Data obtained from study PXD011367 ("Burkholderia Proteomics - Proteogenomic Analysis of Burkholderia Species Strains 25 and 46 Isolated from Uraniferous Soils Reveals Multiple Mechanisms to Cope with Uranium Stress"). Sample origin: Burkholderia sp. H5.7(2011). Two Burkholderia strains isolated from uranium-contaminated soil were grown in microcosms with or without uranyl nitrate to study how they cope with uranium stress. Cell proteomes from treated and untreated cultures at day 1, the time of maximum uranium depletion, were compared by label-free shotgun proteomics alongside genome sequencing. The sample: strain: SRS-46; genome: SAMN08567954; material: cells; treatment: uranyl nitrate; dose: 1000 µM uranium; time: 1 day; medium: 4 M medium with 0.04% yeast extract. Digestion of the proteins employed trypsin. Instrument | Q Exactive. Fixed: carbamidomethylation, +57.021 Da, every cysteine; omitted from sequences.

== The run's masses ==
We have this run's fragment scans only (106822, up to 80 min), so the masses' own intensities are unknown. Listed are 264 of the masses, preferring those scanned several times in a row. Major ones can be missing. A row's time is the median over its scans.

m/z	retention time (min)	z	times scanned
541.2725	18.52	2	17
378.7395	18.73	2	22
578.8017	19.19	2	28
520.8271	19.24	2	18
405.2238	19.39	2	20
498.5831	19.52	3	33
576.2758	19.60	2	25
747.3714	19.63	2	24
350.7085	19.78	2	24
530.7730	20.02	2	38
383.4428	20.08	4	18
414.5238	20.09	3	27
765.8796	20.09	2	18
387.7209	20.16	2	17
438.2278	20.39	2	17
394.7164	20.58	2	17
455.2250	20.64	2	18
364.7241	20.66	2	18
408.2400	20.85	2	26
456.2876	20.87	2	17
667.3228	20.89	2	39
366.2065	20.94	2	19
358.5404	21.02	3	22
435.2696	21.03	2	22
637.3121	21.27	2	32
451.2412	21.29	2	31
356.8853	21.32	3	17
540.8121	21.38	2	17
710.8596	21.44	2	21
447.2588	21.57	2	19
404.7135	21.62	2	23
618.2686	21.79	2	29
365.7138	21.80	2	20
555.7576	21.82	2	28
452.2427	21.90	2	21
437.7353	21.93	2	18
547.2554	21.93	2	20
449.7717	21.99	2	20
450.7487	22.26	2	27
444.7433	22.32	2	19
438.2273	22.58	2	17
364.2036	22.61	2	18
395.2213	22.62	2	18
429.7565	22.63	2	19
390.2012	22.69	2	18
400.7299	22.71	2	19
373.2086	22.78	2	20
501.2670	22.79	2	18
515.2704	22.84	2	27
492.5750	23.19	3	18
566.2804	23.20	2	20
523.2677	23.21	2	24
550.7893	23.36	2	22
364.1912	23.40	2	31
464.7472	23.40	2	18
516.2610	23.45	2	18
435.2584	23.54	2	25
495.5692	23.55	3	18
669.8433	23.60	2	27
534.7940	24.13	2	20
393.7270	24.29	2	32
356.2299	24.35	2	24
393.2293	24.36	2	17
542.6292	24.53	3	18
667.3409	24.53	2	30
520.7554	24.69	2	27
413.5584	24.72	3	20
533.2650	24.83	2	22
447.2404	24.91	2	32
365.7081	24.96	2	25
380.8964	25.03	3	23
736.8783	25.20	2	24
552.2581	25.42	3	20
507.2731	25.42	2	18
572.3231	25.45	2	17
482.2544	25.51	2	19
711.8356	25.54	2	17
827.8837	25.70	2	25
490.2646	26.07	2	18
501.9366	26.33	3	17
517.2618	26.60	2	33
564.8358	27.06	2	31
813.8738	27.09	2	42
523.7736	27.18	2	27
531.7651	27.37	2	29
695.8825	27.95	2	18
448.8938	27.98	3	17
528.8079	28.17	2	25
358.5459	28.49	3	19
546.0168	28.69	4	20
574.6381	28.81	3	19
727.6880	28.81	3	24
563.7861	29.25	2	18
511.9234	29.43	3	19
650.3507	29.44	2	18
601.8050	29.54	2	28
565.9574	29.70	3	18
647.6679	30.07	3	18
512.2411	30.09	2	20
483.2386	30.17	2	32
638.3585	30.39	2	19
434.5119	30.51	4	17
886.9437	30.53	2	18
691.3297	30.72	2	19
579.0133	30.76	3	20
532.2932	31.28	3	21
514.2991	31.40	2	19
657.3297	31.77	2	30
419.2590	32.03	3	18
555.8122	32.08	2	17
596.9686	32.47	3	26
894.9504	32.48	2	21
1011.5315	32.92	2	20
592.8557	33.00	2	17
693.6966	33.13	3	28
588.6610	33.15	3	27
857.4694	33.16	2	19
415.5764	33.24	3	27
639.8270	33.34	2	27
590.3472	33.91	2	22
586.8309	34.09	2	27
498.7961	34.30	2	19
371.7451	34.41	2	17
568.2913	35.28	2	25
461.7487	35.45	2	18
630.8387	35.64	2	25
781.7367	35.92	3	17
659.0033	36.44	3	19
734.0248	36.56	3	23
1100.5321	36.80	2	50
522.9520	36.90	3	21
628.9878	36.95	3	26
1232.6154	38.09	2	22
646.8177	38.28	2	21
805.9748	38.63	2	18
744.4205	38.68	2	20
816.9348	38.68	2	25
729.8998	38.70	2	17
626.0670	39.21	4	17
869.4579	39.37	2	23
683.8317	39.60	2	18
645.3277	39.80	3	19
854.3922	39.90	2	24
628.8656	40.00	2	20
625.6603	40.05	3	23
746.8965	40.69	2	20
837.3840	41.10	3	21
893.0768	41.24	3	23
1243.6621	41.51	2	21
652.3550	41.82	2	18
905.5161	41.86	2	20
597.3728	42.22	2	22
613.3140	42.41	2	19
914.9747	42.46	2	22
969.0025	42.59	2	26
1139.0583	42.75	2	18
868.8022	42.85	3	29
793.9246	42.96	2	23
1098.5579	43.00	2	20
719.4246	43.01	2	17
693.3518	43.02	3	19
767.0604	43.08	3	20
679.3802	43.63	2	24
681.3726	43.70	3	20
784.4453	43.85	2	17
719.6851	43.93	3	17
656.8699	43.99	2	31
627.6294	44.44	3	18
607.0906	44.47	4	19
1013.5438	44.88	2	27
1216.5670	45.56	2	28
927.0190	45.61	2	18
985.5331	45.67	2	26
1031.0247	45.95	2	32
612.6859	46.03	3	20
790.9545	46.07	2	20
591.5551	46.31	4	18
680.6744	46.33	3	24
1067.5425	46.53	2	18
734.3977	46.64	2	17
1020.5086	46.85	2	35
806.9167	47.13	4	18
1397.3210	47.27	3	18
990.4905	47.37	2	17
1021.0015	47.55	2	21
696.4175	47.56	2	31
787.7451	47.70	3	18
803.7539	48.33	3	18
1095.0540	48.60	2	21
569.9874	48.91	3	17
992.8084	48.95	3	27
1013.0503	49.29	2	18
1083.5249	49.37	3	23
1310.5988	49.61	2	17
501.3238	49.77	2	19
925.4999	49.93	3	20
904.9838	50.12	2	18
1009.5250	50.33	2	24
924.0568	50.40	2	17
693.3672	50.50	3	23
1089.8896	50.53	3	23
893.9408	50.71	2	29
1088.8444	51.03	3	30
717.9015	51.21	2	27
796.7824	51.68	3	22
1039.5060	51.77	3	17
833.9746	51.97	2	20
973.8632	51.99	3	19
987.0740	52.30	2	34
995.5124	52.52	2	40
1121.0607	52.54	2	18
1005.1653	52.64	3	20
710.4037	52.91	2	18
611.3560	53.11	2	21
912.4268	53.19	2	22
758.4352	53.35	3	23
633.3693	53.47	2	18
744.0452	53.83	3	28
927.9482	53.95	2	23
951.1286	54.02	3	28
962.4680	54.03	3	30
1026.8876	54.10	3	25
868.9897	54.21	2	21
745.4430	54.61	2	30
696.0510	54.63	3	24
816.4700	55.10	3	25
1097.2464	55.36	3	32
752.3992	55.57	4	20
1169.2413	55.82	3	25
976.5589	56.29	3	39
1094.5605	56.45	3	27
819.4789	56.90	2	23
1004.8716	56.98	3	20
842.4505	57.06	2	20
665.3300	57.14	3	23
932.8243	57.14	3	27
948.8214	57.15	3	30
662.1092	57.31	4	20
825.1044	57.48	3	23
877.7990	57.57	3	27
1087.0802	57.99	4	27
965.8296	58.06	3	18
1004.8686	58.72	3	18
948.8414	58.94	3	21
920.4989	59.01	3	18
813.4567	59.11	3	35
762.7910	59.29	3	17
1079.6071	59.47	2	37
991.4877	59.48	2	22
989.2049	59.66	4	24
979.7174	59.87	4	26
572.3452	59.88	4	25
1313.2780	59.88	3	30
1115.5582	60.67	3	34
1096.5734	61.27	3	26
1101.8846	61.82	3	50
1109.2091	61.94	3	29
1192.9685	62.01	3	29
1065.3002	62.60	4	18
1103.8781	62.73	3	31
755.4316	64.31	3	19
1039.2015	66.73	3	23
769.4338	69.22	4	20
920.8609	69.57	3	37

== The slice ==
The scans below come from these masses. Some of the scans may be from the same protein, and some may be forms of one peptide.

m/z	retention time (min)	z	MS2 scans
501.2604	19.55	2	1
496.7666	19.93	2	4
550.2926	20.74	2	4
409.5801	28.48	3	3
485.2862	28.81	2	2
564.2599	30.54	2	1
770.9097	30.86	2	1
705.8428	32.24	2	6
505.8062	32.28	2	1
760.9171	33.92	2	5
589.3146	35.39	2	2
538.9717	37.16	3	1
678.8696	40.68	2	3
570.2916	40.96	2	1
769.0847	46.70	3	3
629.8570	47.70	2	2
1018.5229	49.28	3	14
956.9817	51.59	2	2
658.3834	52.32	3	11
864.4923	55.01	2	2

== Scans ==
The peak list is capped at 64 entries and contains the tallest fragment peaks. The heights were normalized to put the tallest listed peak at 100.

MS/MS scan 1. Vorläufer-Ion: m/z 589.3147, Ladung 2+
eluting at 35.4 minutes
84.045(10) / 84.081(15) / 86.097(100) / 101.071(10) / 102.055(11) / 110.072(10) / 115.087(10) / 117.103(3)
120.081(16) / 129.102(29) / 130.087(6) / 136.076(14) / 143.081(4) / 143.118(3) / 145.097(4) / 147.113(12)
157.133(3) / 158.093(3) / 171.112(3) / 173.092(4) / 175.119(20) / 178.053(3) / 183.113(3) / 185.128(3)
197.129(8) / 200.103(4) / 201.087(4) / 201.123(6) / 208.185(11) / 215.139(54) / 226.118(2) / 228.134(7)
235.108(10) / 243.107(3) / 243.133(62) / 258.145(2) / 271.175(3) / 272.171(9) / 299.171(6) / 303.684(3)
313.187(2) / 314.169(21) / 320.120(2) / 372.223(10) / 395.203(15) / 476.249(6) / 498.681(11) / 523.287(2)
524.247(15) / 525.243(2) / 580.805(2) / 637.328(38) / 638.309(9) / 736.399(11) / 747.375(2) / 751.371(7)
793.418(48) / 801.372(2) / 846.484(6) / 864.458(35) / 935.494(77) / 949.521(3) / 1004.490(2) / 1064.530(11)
Call: LEAAGVIEGYR
Posterior probability: 99%
Not ruled out: none found
What each peak is: imm. E-H2O at 84.05, imm. L/I at 86.10, imm. E at 102.06, int. AA-CO at 115.09, imm. Y at 136.08, int. AA at 143.08, y1-NH3 at 158.09, int. EA-CO at 173.09, y1 at 175.12, int. AAG at 200.10, int. EA at 201.09, a2 at 215.14, int. AGV at 228.13, b2 at 243.13, int. AAGV at 299.17, b3 at 314.17, y3 at 395.20, b6-H2O at 523.29, y4 at 524.25, precursor-NH3++ at 580.81, y5 at 637.33, y6 at 736.40, y7 at 793.42, y8 at 864.46, y9 at 935.49, y10 at 1064.53

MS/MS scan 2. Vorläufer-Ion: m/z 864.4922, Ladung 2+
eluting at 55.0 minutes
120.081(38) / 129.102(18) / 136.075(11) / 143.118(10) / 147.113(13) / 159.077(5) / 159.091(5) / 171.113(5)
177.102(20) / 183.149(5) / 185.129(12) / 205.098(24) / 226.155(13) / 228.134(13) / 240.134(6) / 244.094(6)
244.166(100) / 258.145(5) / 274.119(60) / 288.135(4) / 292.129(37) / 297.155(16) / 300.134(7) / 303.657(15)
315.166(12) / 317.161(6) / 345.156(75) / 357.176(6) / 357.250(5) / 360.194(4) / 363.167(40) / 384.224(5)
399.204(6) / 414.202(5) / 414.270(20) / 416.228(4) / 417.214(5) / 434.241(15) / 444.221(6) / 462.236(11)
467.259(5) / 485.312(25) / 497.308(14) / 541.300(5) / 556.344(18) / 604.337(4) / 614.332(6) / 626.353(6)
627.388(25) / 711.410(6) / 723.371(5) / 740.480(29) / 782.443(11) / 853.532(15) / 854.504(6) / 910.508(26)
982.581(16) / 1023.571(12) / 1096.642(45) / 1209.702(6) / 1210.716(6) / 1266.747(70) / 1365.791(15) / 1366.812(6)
Call: GFSAVGLNEILAAAGIPK
Posterior probability: 99%
Not ruled out: none found
What each peak is: imm. F at 120.08, y1-H2O at 129.10, int. AV-CO at 143.12, y1 at 147.11, int. SA at 159.08, int. AV at 171.11, a2 at 177.10, int. LA at 185.13, b2 at 205.10, y2-H2O at 226.16, int. LN at 228.13, int. SAV-H2O at 240.13, int. NE at 244.09, y2 at 244.17, int. SAV at 258.15, b3-H2O at 274.12, b3 at 292.13, int. SAVG at 315.17, b4-H2O at 345.16, int. LNE at 357.18, y3 at 357.25, b4 at 363.17, int. VGLN at 384.22, int. GLNE at 414.20, y4 at 414.27, a5 at 434.24, b5-H2O at 444.22, b5 at 462.24, y5 at 485.31, y6 at 556.34, b7-H2O at 614.33, y7 at 627.39, y8 at 740.48, y10 at 982.58, y11 at 1096.64, y12 at 1209.70, y12 iso1 at 1210.72, y13 at 1266.75, y14 at 1365.79

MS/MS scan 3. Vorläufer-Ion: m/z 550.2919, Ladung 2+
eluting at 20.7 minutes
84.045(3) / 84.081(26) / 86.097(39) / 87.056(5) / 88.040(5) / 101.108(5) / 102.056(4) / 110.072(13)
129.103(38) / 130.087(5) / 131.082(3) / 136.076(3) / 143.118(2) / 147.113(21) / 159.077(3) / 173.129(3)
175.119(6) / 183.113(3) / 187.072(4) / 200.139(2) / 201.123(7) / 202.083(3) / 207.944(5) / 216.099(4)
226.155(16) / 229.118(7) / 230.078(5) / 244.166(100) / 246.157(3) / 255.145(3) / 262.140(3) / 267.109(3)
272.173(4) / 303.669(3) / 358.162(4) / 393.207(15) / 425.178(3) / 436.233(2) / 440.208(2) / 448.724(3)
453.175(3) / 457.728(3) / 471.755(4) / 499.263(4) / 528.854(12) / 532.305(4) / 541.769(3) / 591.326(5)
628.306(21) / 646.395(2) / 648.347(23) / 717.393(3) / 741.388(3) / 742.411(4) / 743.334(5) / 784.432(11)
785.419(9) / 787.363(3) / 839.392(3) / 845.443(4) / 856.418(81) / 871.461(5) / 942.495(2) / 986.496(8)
Call: IDELNRDPK
Posterior probability: 99%
Not ruled out: none found
What each peak is: imm. E-H2O at 84.05, imm. K-NH3 at 84.08, imm. L/I at 86.10, imm. N at 87.06, imm. D at 88.04, imm. K at 101.11, imm. E at 102.06, y1-H2O at 129.10, y1-NH3 at 130.09, y1 at 147.11, a2 at 201.12, y2-H2O at 226.16, b2 at 229.12, y2 at 244.17, b3 at 358.16, y7++ at 436.23, int. LNRD at 499.26, precursor-NH3++ at 541.77, b6 at 741.39, y6 at 742.41, b7-NH3 at 839.39, b7 at 856.42, y7 at 871.46, y8 at 986.50

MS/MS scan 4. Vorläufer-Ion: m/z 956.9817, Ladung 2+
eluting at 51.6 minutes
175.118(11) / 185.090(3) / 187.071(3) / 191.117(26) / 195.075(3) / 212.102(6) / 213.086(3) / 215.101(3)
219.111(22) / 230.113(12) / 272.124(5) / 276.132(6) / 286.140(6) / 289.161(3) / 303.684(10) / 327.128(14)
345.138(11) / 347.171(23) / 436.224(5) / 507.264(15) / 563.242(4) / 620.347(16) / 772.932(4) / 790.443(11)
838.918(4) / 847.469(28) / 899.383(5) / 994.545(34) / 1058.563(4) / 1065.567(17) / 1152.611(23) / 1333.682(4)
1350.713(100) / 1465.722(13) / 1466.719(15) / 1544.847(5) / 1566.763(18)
Call: AFQTDPTSAFGGIIAFNR
Posterior probability: 99%
Not ruled out: none found
What each peak is: y1 at 175.12, int. DP-CO at 185.09, a2 at 191.12, int. QT-H2O at 212.10, int. DP at 213.09, b2 at 219.11, int. QT at 230.11, int. FQ at 276.13, int. PTS at 286.14, y2 at 289.16, int. QTD-H2O at 327.13, int. QTD at 345.14, b3 at 347.17, y3 at 436.22, y4 at 507.26, b5 at 563.24, y5 at 620.35, y7 at 790.44, y16-H2O++ at 838.92, y8 at 847.47, y9 at 994.55, y10 at 1065.57, y11 at 1152.61, y13-NH3 at 1333.68, y13 at 1350.71, y14 at 1465.72, y14 iso1 at 1466.72, y15 at 1566.76

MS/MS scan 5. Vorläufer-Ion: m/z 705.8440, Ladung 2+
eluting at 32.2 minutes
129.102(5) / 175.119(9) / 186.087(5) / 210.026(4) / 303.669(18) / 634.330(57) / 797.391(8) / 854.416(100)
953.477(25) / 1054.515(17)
Call: ANGNTVGYPTNFR
Posterior probability: 99%
Not ruled out: none found
What each peak is: y1 at 175.12, b2 at 186.09, y5 at 634.33, y6 at 797.39, y7 at 854.42, y8 at 953.48, y9 at 1054.52

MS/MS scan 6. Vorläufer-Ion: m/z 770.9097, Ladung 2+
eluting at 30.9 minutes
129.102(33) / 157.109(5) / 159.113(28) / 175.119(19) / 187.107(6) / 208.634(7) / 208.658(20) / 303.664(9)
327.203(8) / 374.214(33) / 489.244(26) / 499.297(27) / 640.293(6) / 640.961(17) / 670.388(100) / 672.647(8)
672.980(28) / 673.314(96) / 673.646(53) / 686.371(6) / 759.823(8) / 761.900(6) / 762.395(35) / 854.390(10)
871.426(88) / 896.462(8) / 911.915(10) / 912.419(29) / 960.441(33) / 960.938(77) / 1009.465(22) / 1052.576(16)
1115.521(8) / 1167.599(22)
Call: RVVTVDGPLDDAQR
Posterior probability: 90%
Not ruled out: none found
What each peak is: y1-H2O at 157.11, y1 at 175.12, y3 at 374.21, y4 at 489.24, int. PLDDAQ at 640.29, b6 at 670.39, precursor-H2O++ at 761.90, precursor-NH3++ at 762.40, y8 at 871.43, b10 at 1052.58, b11 at 1167.60

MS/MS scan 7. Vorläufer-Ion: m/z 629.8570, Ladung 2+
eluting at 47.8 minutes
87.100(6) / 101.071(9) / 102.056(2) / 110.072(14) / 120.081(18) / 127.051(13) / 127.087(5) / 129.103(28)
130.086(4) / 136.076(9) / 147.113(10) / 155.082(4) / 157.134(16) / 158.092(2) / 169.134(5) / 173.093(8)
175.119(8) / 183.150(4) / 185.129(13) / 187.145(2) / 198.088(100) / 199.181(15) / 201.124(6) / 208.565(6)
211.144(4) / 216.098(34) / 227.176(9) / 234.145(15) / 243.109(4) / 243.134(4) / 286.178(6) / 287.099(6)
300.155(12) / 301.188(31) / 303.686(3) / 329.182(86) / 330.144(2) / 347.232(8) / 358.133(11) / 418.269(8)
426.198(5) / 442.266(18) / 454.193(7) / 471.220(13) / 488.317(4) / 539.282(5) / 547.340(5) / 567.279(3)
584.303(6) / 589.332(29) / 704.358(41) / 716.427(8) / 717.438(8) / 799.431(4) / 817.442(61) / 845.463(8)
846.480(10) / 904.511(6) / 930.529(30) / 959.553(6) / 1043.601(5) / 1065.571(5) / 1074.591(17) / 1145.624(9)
Call: (carb)-TALLIDGNALSK
Posterior probability: 90%
Not ruled out: none found
What each peak is: y1-H2O at 129.10, y1-NH3 at 130.09, y1 at 147.11, int. AL-CO at 157.13, int. AL at 185.13, b2-H2O at 198.09, int. LL-CO at 199.18, int. LS at 201.12, b2 at 216.10, int. LL at 227.18, y2 at 234.15, int. GNA at 243.11, int. DGN at 287.10, a3 at 301.19, b3 at 329.18, y3 at 347.23, int. DGNA at 358.13, y4 at 418.27, b4 at 442.27, y6 at 589.33, y7 at 704.36, y8-H2O at 799.43, y8 at 817.44, y9 at 930.53, y10 at 1043.60

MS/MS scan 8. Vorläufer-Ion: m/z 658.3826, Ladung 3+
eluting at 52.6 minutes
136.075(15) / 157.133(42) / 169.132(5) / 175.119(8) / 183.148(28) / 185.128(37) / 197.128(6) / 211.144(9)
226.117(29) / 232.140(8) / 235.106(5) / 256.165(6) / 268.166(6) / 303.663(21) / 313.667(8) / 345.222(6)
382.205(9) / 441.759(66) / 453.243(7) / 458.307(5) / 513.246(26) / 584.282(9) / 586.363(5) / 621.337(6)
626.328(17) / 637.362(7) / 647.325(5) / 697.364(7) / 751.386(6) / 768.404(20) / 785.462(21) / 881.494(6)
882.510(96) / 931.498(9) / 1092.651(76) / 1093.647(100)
Call: unidentified

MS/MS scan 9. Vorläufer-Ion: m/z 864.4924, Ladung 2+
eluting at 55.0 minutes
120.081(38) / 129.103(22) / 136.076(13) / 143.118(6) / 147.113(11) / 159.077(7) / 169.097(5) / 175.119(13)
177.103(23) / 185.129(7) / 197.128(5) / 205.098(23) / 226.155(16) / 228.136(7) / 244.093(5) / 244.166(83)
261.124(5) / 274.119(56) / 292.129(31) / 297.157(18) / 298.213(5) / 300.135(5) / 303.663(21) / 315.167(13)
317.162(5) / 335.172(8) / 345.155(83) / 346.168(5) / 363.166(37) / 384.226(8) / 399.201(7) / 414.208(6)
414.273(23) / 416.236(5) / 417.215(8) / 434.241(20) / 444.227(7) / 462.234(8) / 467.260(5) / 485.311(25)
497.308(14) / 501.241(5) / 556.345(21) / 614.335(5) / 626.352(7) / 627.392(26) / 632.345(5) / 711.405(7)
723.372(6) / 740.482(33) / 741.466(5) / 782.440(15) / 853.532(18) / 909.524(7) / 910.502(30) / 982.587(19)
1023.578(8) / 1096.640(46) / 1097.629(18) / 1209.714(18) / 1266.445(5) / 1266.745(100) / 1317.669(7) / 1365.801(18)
The same precursor as scan 2 and at about the same time. The peaks in common include scan 2's y5, y6, y7, y10, y11, y12, y13 and y14.
Call: GFSAVGLNEILAAAGIPK
Posterior probability: 99%
Not ruled out: none found
What each peak is: imm. F at 120.08, y1-H2O at 129.10, y1 at 147.11, int. SA at 159.08, a2 at 177.10, int. LA at 185.13, b2 at 205.10, y2-H2O at 226.16, int. LN at 228.14, int. NE at 244.09, y2 at 244.17, b3-H2O at 274.12, b3 at 292.13, int. ILA at 298.21, int. SAVG at 315.17, a4 at 335.17, b4-H2O at 345.16, b4 at 363.17, int. VGLN at 384.23, y4 at 414.27, a5 at 434.24, b5-H2O at 444.23, b5 at 462.23, y5 at 485.31, b6-H2O at 501.24, y6 at 556.35, b7-H2O at 614.34, y7 at 627.39, b7 at 632.35, y10 at 982.59, y11 at 1096.64, y12 at 1209.71, y13 at 1266.75, y14 at 1365.80

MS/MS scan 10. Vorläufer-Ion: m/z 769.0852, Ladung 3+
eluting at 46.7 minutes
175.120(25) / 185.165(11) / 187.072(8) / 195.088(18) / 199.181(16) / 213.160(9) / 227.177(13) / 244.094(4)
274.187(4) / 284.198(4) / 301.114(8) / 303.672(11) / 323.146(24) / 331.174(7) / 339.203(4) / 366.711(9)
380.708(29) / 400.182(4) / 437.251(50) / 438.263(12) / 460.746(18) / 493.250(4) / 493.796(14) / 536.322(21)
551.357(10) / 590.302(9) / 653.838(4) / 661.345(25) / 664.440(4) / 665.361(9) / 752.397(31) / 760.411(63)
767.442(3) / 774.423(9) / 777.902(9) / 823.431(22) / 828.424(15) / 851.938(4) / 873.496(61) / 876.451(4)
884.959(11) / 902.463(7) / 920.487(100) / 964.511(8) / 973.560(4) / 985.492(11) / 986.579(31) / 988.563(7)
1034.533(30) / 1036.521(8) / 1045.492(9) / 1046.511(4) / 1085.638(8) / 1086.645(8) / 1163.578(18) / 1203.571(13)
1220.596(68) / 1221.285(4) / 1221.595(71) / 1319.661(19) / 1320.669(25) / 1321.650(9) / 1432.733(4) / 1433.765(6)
Call: GHQPGLAVILVGENPASEVYVR
Posterior probability: 99%
Not ruled out: none found
What each peak is: y1 at 175.12, int. VI-CO at 185.17, int. GE at 187.07, b2 at 195.09, int. IL-CO at 199.18, int. VI at 213.16, int. IL at 227.18, int. EN at 244.09, y2 at 274.19, int. LAV at 284.20, int. GEN at 301.11, b3 at 323.15, b7++ at 331.17, int. PGLA at 339.20, b8++ at 380.71, int. VGEN at 400.18, y3 at 437.25, y8++ at 460.75, b10++ at 493.80, y4 at 536.32, int. PGLAVI at 551.36, b6 at 590.30, b7 at 661.35, y5 at 665.36, y6 at 752.40, b8 at 760.41, y7 at 823.43, b9 at 873.50, b18-H2O++ at 876.45, y8-H2O at 902.46, y8 at 920.49, b10 at 986.58, y9 at 1034.53, b11 at 1085.64, b11 iso1 at 1086.65, y10 at 1163.58, y11-NH3 at 1203.57, y11 at 1220.60, y11 iso1 at 1221.60, y12 at 1319.66, y12 iso1 at 1320.67, y13 at 1432.73

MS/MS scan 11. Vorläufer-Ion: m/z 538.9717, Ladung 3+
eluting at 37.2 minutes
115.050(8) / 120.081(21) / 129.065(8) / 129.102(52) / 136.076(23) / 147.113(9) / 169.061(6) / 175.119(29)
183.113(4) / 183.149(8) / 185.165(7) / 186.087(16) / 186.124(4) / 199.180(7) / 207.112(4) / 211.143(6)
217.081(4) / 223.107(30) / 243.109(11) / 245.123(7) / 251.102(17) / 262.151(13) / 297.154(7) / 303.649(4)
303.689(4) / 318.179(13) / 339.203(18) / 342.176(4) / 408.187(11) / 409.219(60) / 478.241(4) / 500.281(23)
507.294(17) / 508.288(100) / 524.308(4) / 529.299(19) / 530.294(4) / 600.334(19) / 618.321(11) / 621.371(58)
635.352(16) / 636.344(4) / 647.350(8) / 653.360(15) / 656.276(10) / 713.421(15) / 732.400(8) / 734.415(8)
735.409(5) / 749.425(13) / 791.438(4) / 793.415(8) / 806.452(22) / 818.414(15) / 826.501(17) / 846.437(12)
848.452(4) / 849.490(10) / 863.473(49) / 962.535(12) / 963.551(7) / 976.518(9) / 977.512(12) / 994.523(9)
Call: EGKPLQVGGQIVFSR
Posterior probability: 99%
Not ruled out: none found
What each peak is: int. GG at 115.05, imm. F at 120.08, b2-H2O at 169.06, y1 at 175.12, int. PL-CO at 183.15, int. GQ at 186.09, int. GK at 186.12, int. PL at 211.14, int. GGQ at 243.11, y2-NH3 at 245.12, y2 at 262.15, b3-H2O at 297.15, b6-H2O++ at 318.18, int. PLQ at 339.20, int. QVGG at 342.18, y3 at 409.22, b5-H2O at 507.29, y4 at 508.29, y5 at 621.37, b6-H2O at 635.35, b6 at 653.36, y6-NH3 at 732.40, b7-H2O at 734.42, b7-NH3 at 735.41, y6 at 749.43, b8-H2O at 791.44, y7 at 806.45, y8 at 863.47, y9 at 962.54, b10-H2O at 976.52, b10-NH3 at 977.51, b10 at 994.52

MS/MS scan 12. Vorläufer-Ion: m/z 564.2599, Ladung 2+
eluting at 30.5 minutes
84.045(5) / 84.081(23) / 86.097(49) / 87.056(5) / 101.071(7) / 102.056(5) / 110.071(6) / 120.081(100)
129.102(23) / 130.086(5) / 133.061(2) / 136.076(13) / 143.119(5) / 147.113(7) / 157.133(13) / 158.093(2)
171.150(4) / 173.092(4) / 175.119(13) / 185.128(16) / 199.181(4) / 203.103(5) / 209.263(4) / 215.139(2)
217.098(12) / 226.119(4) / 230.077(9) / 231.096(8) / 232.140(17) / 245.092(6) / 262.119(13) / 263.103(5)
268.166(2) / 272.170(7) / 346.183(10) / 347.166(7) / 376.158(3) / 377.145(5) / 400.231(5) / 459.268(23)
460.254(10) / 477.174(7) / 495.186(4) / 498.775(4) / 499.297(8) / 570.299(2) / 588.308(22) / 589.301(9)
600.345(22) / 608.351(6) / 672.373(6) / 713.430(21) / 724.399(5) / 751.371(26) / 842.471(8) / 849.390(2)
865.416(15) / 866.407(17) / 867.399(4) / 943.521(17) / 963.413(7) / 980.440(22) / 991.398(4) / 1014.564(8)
Call: FDNYEVNAR
Posterior probability: 99%
Not ruled out: none found
What each peak is: imm. E-H2O at 84.05, imm. N at 87.06, imm. E at 102.06, imm. F at 120.08, imm. Y at 136.08, y1-NH3 at 158.09, y1 at 175.12, b2-H2O at 245.09, b2 at 263.10, b3 at 377.15, y4 at 459.27, y5-H2O at 570.30, y5 at 588.31, y6 at 751.37, y7 at 865.42, y8-NH3 at 963.41, y8 at 980.44

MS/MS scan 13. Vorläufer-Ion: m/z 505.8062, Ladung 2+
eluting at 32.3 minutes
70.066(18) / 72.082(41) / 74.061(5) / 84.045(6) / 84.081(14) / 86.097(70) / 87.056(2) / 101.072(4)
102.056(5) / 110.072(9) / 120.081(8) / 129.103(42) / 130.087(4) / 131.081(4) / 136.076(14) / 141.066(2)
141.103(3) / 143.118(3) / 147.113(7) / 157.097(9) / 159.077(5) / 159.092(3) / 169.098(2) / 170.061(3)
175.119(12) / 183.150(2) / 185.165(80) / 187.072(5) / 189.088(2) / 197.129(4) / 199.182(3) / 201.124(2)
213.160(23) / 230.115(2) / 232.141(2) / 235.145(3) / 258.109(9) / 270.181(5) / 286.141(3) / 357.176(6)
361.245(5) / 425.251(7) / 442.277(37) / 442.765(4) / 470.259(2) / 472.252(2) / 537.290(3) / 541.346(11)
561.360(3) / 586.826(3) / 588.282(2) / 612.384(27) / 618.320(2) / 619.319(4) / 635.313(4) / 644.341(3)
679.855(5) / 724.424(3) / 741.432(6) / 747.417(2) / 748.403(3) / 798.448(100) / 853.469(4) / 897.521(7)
Call: LVGEAVPLGR
Posterior probability: 99%
Not ruled out: none found
What each peak is: imm. P at 70.07, imm. V at 72.08, imm. E-H2O at 84.05, imm. L/I at 86.10, imm. E at 102.06, int. VG-CO at 129.10, int. VG at 157.10, int. GE-CO at 159.08, y1 at 175.12, a2 at 185.17, int. GE at 187.07, int. VP at 197.13, b2 at 213.16, y2 at 232.14, int. GEA at 258.11, b3 at 270.18, int. VGE at 286.14, int. VGEA at 357.18, y4-NH3 at 425.25, y4 at 442.28, b5 at 470.26, y5 at 541.35, y6 at 612.38, y7 at 741.43, y8 at 798.45, y9 at 897.52

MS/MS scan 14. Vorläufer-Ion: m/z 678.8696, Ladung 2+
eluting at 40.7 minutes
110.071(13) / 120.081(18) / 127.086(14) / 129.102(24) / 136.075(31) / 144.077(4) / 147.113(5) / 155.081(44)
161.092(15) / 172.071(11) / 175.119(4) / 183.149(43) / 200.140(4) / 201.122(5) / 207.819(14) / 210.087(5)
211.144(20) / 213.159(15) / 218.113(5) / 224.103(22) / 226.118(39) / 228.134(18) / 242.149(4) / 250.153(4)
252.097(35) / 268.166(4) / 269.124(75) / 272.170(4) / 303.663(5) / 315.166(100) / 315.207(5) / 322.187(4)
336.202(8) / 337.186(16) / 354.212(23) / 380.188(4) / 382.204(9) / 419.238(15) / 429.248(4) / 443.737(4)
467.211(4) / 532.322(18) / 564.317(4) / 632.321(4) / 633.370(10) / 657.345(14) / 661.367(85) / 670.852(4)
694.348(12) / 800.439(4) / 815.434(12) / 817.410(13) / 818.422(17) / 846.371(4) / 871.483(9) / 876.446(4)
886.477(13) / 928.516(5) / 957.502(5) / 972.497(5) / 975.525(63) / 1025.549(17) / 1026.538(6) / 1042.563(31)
Call: NGPLPLAHLEPGAA
Posterior probability: 99%
Not ruled out: none found
What each peak is: imm. H at 110.07, a2 at 144.08, y2 at 161.09, b2 at 172.07, y3 at 218.11, int. PGA at 226.12, b3-NH3 at 252.10, int. GPL at 268.17, b3 at 269.12, y4 at 315.17, int. LAH at 322.19, a4 at 354.21, b4 at 382.20, int. PLAH at 419.24, int. PLAHL at 532.32, int. PLAHLE at 661.37, y7 at 694.35, b8 at 800.44, y10 at 975.53, b10 at 1042.56

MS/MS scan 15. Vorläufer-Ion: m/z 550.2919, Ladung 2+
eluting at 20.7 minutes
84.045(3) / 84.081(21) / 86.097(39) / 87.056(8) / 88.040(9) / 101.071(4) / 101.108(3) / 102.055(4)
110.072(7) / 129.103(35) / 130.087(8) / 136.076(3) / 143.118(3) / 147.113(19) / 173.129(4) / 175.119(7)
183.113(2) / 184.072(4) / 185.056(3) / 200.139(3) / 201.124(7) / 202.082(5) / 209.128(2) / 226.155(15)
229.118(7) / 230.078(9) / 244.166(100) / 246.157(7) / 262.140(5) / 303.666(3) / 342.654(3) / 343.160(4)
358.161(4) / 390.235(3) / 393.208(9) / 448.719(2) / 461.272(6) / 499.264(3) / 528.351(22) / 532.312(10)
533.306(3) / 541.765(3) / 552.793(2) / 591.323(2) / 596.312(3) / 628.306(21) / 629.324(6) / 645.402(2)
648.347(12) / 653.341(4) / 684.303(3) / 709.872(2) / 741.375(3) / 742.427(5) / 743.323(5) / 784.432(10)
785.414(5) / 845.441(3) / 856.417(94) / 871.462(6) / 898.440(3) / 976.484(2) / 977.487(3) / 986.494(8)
The same precursor as scan 3 and at about the same time. The peaks in common include scan 3's b2, b3, b7, y1, y2, y6, y7 and y8.
Call: IDELNRDPK
Posterior probability: 99%
Not ruled out: none found
What each peak is: imm. E-H2O at 84.05, imm. K-NH3 at 84.08, imm. L/I at 86.10, imm. N at 87.06, imm. D at 88.04, imm. K at 101.11, imm. E at 102.06, y1-H2O at 129.10, y1-NH3 at 130.09, y1 at 147.11, a2 at 201.12, y2-H2O at 226.16, b2 at 229.12, y2 at 244.17, b3 at 358.16, int. LNRD at 499.26, y6 at 742.43, b7 at 856.42, y7 at 871.46, y8 at 986.49

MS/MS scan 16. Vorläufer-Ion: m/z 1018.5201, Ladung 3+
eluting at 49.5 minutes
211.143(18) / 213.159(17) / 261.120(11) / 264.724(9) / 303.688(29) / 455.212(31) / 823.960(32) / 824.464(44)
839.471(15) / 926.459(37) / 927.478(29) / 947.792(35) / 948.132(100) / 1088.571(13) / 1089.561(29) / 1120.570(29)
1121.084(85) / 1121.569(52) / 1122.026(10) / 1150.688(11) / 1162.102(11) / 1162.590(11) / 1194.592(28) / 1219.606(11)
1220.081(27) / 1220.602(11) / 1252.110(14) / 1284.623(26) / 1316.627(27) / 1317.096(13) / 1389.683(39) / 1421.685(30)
Call: not identified

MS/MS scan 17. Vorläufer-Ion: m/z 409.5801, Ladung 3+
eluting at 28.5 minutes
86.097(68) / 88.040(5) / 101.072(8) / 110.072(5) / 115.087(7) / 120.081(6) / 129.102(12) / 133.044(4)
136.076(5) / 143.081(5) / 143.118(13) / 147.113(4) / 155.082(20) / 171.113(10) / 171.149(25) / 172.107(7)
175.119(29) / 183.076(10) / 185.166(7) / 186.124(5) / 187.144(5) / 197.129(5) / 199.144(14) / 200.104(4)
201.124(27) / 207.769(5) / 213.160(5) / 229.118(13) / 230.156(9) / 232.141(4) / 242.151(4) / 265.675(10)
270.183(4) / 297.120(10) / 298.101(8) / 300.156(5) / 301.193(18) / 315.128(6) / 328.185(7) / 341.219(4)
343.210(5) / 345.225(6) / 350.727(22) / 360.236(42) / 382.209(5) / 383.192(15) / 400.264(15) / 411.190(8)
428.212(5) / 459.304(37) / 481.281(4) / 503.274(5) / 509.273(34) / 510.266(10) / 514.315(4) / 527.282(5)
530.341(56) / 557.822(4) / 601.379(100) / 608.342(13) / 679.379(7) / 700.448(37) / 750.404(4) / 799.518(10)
Call: QADIVVAAVGKR
Posterior probability: 99%
Not ruled out: none found
What each peak is: imm. L/I at 86.10, imm. D at 88.04, a1 at 101.07, int. AA-CO at 115.09, int. AA at 143.08, int. VA-CO at 143.12, int. VA at 171.11, int. VV-CO at 171.15, a2 at 172.11, y1 at 175.12, b2-NH3 at 183.08, int. IV-CO at 185.17, int. GK at 186.12, int. VV at 199.14, b2 at 200.10, int. DI-CO at 201.12, int. IV at 213.16, int. DI at 229.12, y4++ at 230.16, int. VAA at 242.15, y5++ at 265.68, int. VVA at 270.18, b3-H2O at 297.12, b3-NH3 at 298.10, int. ADI at 300.16, y6++ at 301.19, b3 at 315.13, int. DIV at 328.19, int. VVAA at 341.22, y3-NH3 at 343.21, y7++ at 350.73, y3 at 360.24, y8++ at 400.26, b4-NH3 at 411.19, b4 at 428.21, y4 at 459.30, b5-H2O at 509.27, y10++ at 514.32, b5 at 527.28, y5 at 530.34, y6 at 601.38, b6-H2O at 608.34, b7-H2O at 679.38, y7 at 700.45, y8 at 799.52

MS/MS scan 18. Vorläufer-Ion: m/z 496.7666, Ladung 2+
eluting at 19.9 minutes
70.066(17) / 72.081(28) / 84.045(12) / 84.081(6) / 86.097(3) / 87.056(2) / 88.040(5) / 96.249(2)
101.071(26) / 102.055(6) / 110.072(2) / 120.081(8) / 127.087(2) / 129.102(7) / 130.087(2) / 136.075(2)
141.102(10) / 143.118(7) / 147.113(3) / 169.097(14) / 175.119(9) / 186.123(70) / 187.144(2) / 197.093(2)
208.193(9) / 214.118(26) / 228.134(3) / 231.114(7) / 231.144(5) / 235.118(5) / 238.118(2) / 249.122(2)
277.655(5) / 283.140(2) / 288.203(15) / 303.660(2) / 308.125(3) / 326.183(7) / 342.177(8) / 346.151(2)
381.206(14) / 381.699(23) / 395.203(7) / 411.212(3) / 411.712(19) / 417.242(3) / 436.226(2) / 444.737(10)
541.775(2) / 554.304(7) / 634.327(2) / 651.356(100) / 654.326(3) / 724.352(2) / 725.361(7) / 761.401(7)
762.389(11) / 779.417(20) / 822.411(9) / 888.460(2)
Call: NVQPHELR
Posterior probability: 99%
Not ruled out: none found
What each peak is: imm. P at 70.07, imm. V at 72.08, imm. E-H2O at 84.05, imm. L/I at 86.10, a1 at 87.06, imm. Q at 101.07, imm. E at 102.06, imm. H at 110.07, y1 at 175.12, a2 at 186.12, b2-NH3 at 197.09, b2 at 214.12, int. VQ at 228.13, int. PH at 235.12, y4++ at 277.66, y2 at 288.20, y5++ at 326.18, b3 at 342.18, y6-H2O++ at 381.21, y6-NH3++ at 381.70, y3 at 417.24, y4 at 554.30, y5-NH3 at 634.33, y5 at 651.36, y6-H2O at 761.40, y6-NH3 at 762.39, y6 at 779.42

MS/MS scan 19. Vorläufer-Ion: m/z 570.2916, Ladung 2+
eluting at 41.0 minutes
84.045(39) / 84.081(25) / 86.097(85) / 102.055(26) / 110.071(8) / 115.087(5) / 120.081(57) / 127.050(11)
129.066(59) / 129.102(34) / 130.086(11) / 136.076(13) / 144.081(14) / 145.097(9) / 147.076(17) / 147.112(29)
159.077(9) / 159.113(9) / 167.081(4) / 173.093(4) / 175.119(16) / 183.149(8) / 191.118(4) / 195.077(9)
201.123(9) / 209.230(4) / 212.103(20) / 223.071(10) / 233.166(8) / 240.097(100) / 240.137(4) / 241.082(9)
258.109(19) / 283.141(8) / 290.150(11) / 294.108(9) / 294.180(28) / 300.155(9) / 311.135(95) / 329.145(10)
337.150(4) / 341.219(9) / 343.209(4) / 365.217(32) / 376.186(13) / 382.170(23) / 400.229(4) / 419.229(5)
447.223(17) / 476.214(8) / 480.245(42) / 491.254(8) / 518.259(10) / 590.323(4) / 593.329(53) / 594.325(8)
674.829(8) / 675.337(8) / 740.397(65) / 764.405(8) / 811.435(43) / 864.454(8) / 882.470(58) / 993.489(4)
Call: EQAAFIDAFK
Posterior probability: 99%
Not ruled out: none found
What each peak is: imm. E-H2O at 84.05, imm. K-NH3 at 84.08, imm. L/I at 86.10, a1 at 102.06, imm. F at 120.08, y1-H2O at 129.10, y1-NH3 at 130.09, y1 at 147.11, b2-H2O at 240.10, b2-NH3 at 241.08, b2 at 258.11, int. AAF at 290.15, y2 at 294.18, int. IDA at 300.16, b3-H2O at 311.14, b3 at 329.15, y3 at 365.22, int. FID at 376.19, b4-H2O at 382.17, int. AFID at 447.22, y4 at 480.25, y5 at 593.33, y6 at 740.40, y7 at 811.44, y8-H2O at 864.45, y8 at 882.47

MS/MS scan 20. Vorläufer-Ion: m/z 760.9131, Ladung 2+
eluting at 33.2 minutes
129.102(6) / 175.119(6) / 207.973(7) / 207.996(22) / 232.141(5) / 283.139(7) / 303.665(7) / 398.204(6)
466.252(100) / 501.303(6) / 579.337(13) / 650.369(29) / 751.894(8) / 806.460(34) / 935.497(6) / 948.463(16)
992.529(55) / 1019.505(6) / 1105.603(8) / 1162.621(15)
Call: LGSTGLGEGVAIPHGR
Posterior probability: 99%
Not ruled out: none found
What each peak is: y1 at 175.12, y2 at 232.14, b5-H2O at 398.20, y4 at 466.25, y5 at 579.34, y6 at 650.37, precursor-H2O++ at 751.89, y8 at 806.46, y9 at 935.50, y10 at 992.53, y11 at 1105.60, y12 at 1162.62

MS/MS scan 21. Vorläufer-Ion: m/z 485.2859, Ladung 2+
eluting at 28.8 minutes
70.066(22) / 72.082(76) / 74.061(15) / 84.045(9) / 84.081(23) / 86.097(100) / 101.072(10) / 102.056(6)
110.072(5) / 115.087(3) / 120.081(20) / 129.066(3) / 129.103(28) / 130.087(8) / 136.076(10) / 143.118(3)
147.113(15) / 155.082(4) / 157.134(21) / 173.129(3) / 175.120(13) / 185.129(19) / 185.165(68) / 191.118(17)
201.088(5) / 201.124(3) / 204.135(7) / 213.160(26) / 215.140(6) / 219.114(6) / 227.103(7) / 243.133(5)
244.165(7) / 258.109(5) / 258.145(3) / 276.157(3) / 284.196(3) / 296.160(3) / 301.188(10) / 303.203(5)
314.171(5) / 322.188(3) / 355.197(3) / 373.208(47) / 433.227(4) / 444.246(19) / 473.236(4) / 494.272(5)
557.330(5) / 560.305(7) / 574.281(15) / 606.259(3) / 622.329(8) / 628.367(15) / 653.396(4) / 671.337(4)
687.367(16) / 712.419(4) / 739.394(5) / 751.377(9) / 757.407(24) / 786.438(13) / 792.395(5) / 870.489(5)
Call: VIEAIAPEK
Posterior probability: 65%
Not ruled out: VLEAIAPEK, 30%
I/L variants: identical fragment masses.
What each peak is (top candidate): imm. P at 70.07, imm. V at 72.08, imm. E-H2O at 84.05, imm. K-NH3 at 84.08, imm. L/I at 86.10, imm. E at 102.06, y1-H2O at 129.10, y1-NH3 at 130.09, y1 at 147.11, a2 at 185.17, int. EA at 201.09, b2 at 213.16, int. IE-CO at 215.14, int. PE at 227.10, int. IE at 243.13, y2-H2O at 258.15, y2 at 276.16, int. IEA-H2O at 296.16, int. IEA at 314.17, y3-H2O at 355.20, y3 at 373.21, y4 at 444.25, y5 at 557.33, y6 at 628.37, y7-H2O at 739.39, y7 at 757.41, y8 at 870.49
Likely co-fragmented peptide: ALVITGDGPK, 2+, precursor 485.78. Ions: b2 at 185.13, y2 at 244.17, b3 at 284.20, y3 at 301.19, y5 at 473.24, y6 at 574.28, y7 at 687.37, y8 at 786.44

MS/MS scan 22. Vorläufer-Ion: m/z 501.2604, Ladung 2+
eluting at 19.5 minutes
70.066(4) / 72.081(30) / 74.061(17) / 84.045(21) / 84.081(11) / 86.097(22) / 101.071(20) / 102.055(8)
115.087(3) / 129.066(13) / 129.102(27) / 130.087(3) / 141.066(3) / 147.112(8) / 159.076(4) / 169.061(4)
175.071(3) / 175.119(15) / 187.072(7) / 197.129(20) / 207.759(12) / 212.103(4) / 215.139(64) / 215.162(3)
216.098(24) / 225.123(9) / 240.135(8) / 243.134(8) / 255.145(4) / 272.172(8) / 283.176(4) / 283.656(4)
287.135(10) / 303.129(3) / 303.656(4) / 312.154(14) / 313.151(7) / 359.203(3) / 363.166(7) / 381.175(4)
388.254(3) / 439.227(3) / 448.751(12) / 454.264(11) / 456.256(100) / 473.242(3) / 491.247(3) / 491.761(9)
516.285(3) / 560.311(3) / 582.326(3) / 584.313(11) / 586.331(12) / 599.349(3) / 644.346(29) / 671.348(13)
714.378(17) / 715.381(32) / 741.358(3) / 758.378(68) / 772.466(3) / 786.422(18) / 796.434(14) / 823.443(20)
Call: EISSQPSPR with an M+1 precursor
Posterior probability: 90%
Not ruled out: none found
What each peak is: imm. P at 70.07, imm. E-H2O at 84.05, imm. L/I at 86.10, imm. Q at 101.07, a1 at 102.06, int. SS at 175.07, y1 at 175.12, a2 at 215.14, b2-H2O at 225.12, b2 at 243.13, y2-NH3 at 255.15, y2 at 272.17, y5-H2O++ at 283.66, int. SSQ at 303.13, b3-H2O at 312.15, int. SQP at 313.15, y3 at 359.20, y4-NH3 at 439.23, y4 at 456.26, y5 at 584.31, y6 at 671.35, y7-NH3 at 741.36, y7 at 758.38
Likely co-fragmented peptide: TNAAGANLNR, 2+, precursor 501.26. Ions: b2 at 216.10, b3 at 287.14, y4 at 516.29, y6 at 644.35, y7 at 715.38, y8 at 786.42

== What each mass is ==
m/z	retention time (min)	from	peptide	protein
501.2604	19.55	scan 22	EISSQPSPR with an M+1 precursor	Aspartokinase (A0A081V345)
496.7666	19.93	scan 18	NVQPHELR	purH
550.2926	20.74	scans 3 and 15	IDELNRDPK	folD
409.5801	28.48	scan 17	QADIVVAAVGKR	folD
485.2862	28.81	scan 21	VIEAIAPEK (I or L uncertain)	folD
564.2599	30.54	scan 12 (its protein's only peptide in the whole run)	FDNYEVNAR	Membrane protein (A0A0J5WMA2) (rests on one peptide)
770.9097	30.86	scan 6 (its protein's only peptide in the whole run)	RVVTVDGPLDDAQR	OsmC family peroxiredoxin (A0AB74DHN1) (rests on one peptide)
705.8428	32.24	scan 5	ANGNTVGYPTNFR	purH
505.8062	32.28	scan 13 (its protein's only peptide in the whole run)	LVGEAVPLGR	Sorbitol dehydrogenase (A0A1B4PUJ4) (rests on one peptide)
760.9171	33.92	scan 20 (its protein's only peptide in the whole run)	LGSTGLGEGVAIPHGR	PTS sugar transporter subunit IIA (A0AAQ0FJ35) (rests on one peptide)
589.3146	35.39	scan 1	LEAAGVIEGYR	AsnC family transcriptional regulator (A0A106PZU1)
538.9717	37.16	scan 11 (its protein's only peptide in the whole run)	EGKPLQVGGQIVFSR	Uncharacterized protein (A0A1B4PUU7) (rests on one peptide)
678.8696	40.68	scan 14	NGPLPLAHLEPGAA	AsnC family transcriptional regulator (A0A106PZU1)
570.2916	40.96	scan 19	EQAAFIDAFK	a variant or close relative of Peptidase M14 domain-containing protein (A0AAU8UD50)
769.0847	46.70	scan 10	GHQPGLAVILVGENPASEVYVR	a variant or close relative of folD
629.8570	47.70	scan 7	(carb)-TALLIDGNALSK	folD
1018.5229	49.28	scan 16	not assigned	-
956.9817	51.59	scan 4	AFQTDPTSAFGGIIAFNR	purH
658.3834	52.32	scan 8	not assigned	-
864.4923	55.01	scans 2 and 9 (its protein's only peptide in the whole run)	GFSAVGLNEILAAAGIPK	TetR family transcriptional regulator (A0A1B4Q0A5) (rests on one peptide)

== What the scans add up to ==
- Scans 1 and 14: 2 peptides of AsnC family transcriptional regulator (WL29_34450, A0A106PZU1, Burkholderia ubonensis). These scans cover residues 44-54 and 148-161 of its 161 residues.
- Scans 3, 7, 10, 15, 17 and 21: 5 peptides of Bifunctional protein FolD (folD, A0AA88Z3D7, Burkholderia cepacia) or of its close relatives.
- Scans 4, 5 and 18: 3 peptides of Bifunctional purine biosynthesis protein PurH (purH, A0AB73FW95, Burkholderia ubonensis). These scans cover residues 159-171, 301-318 and 387-394 of its 521 residues.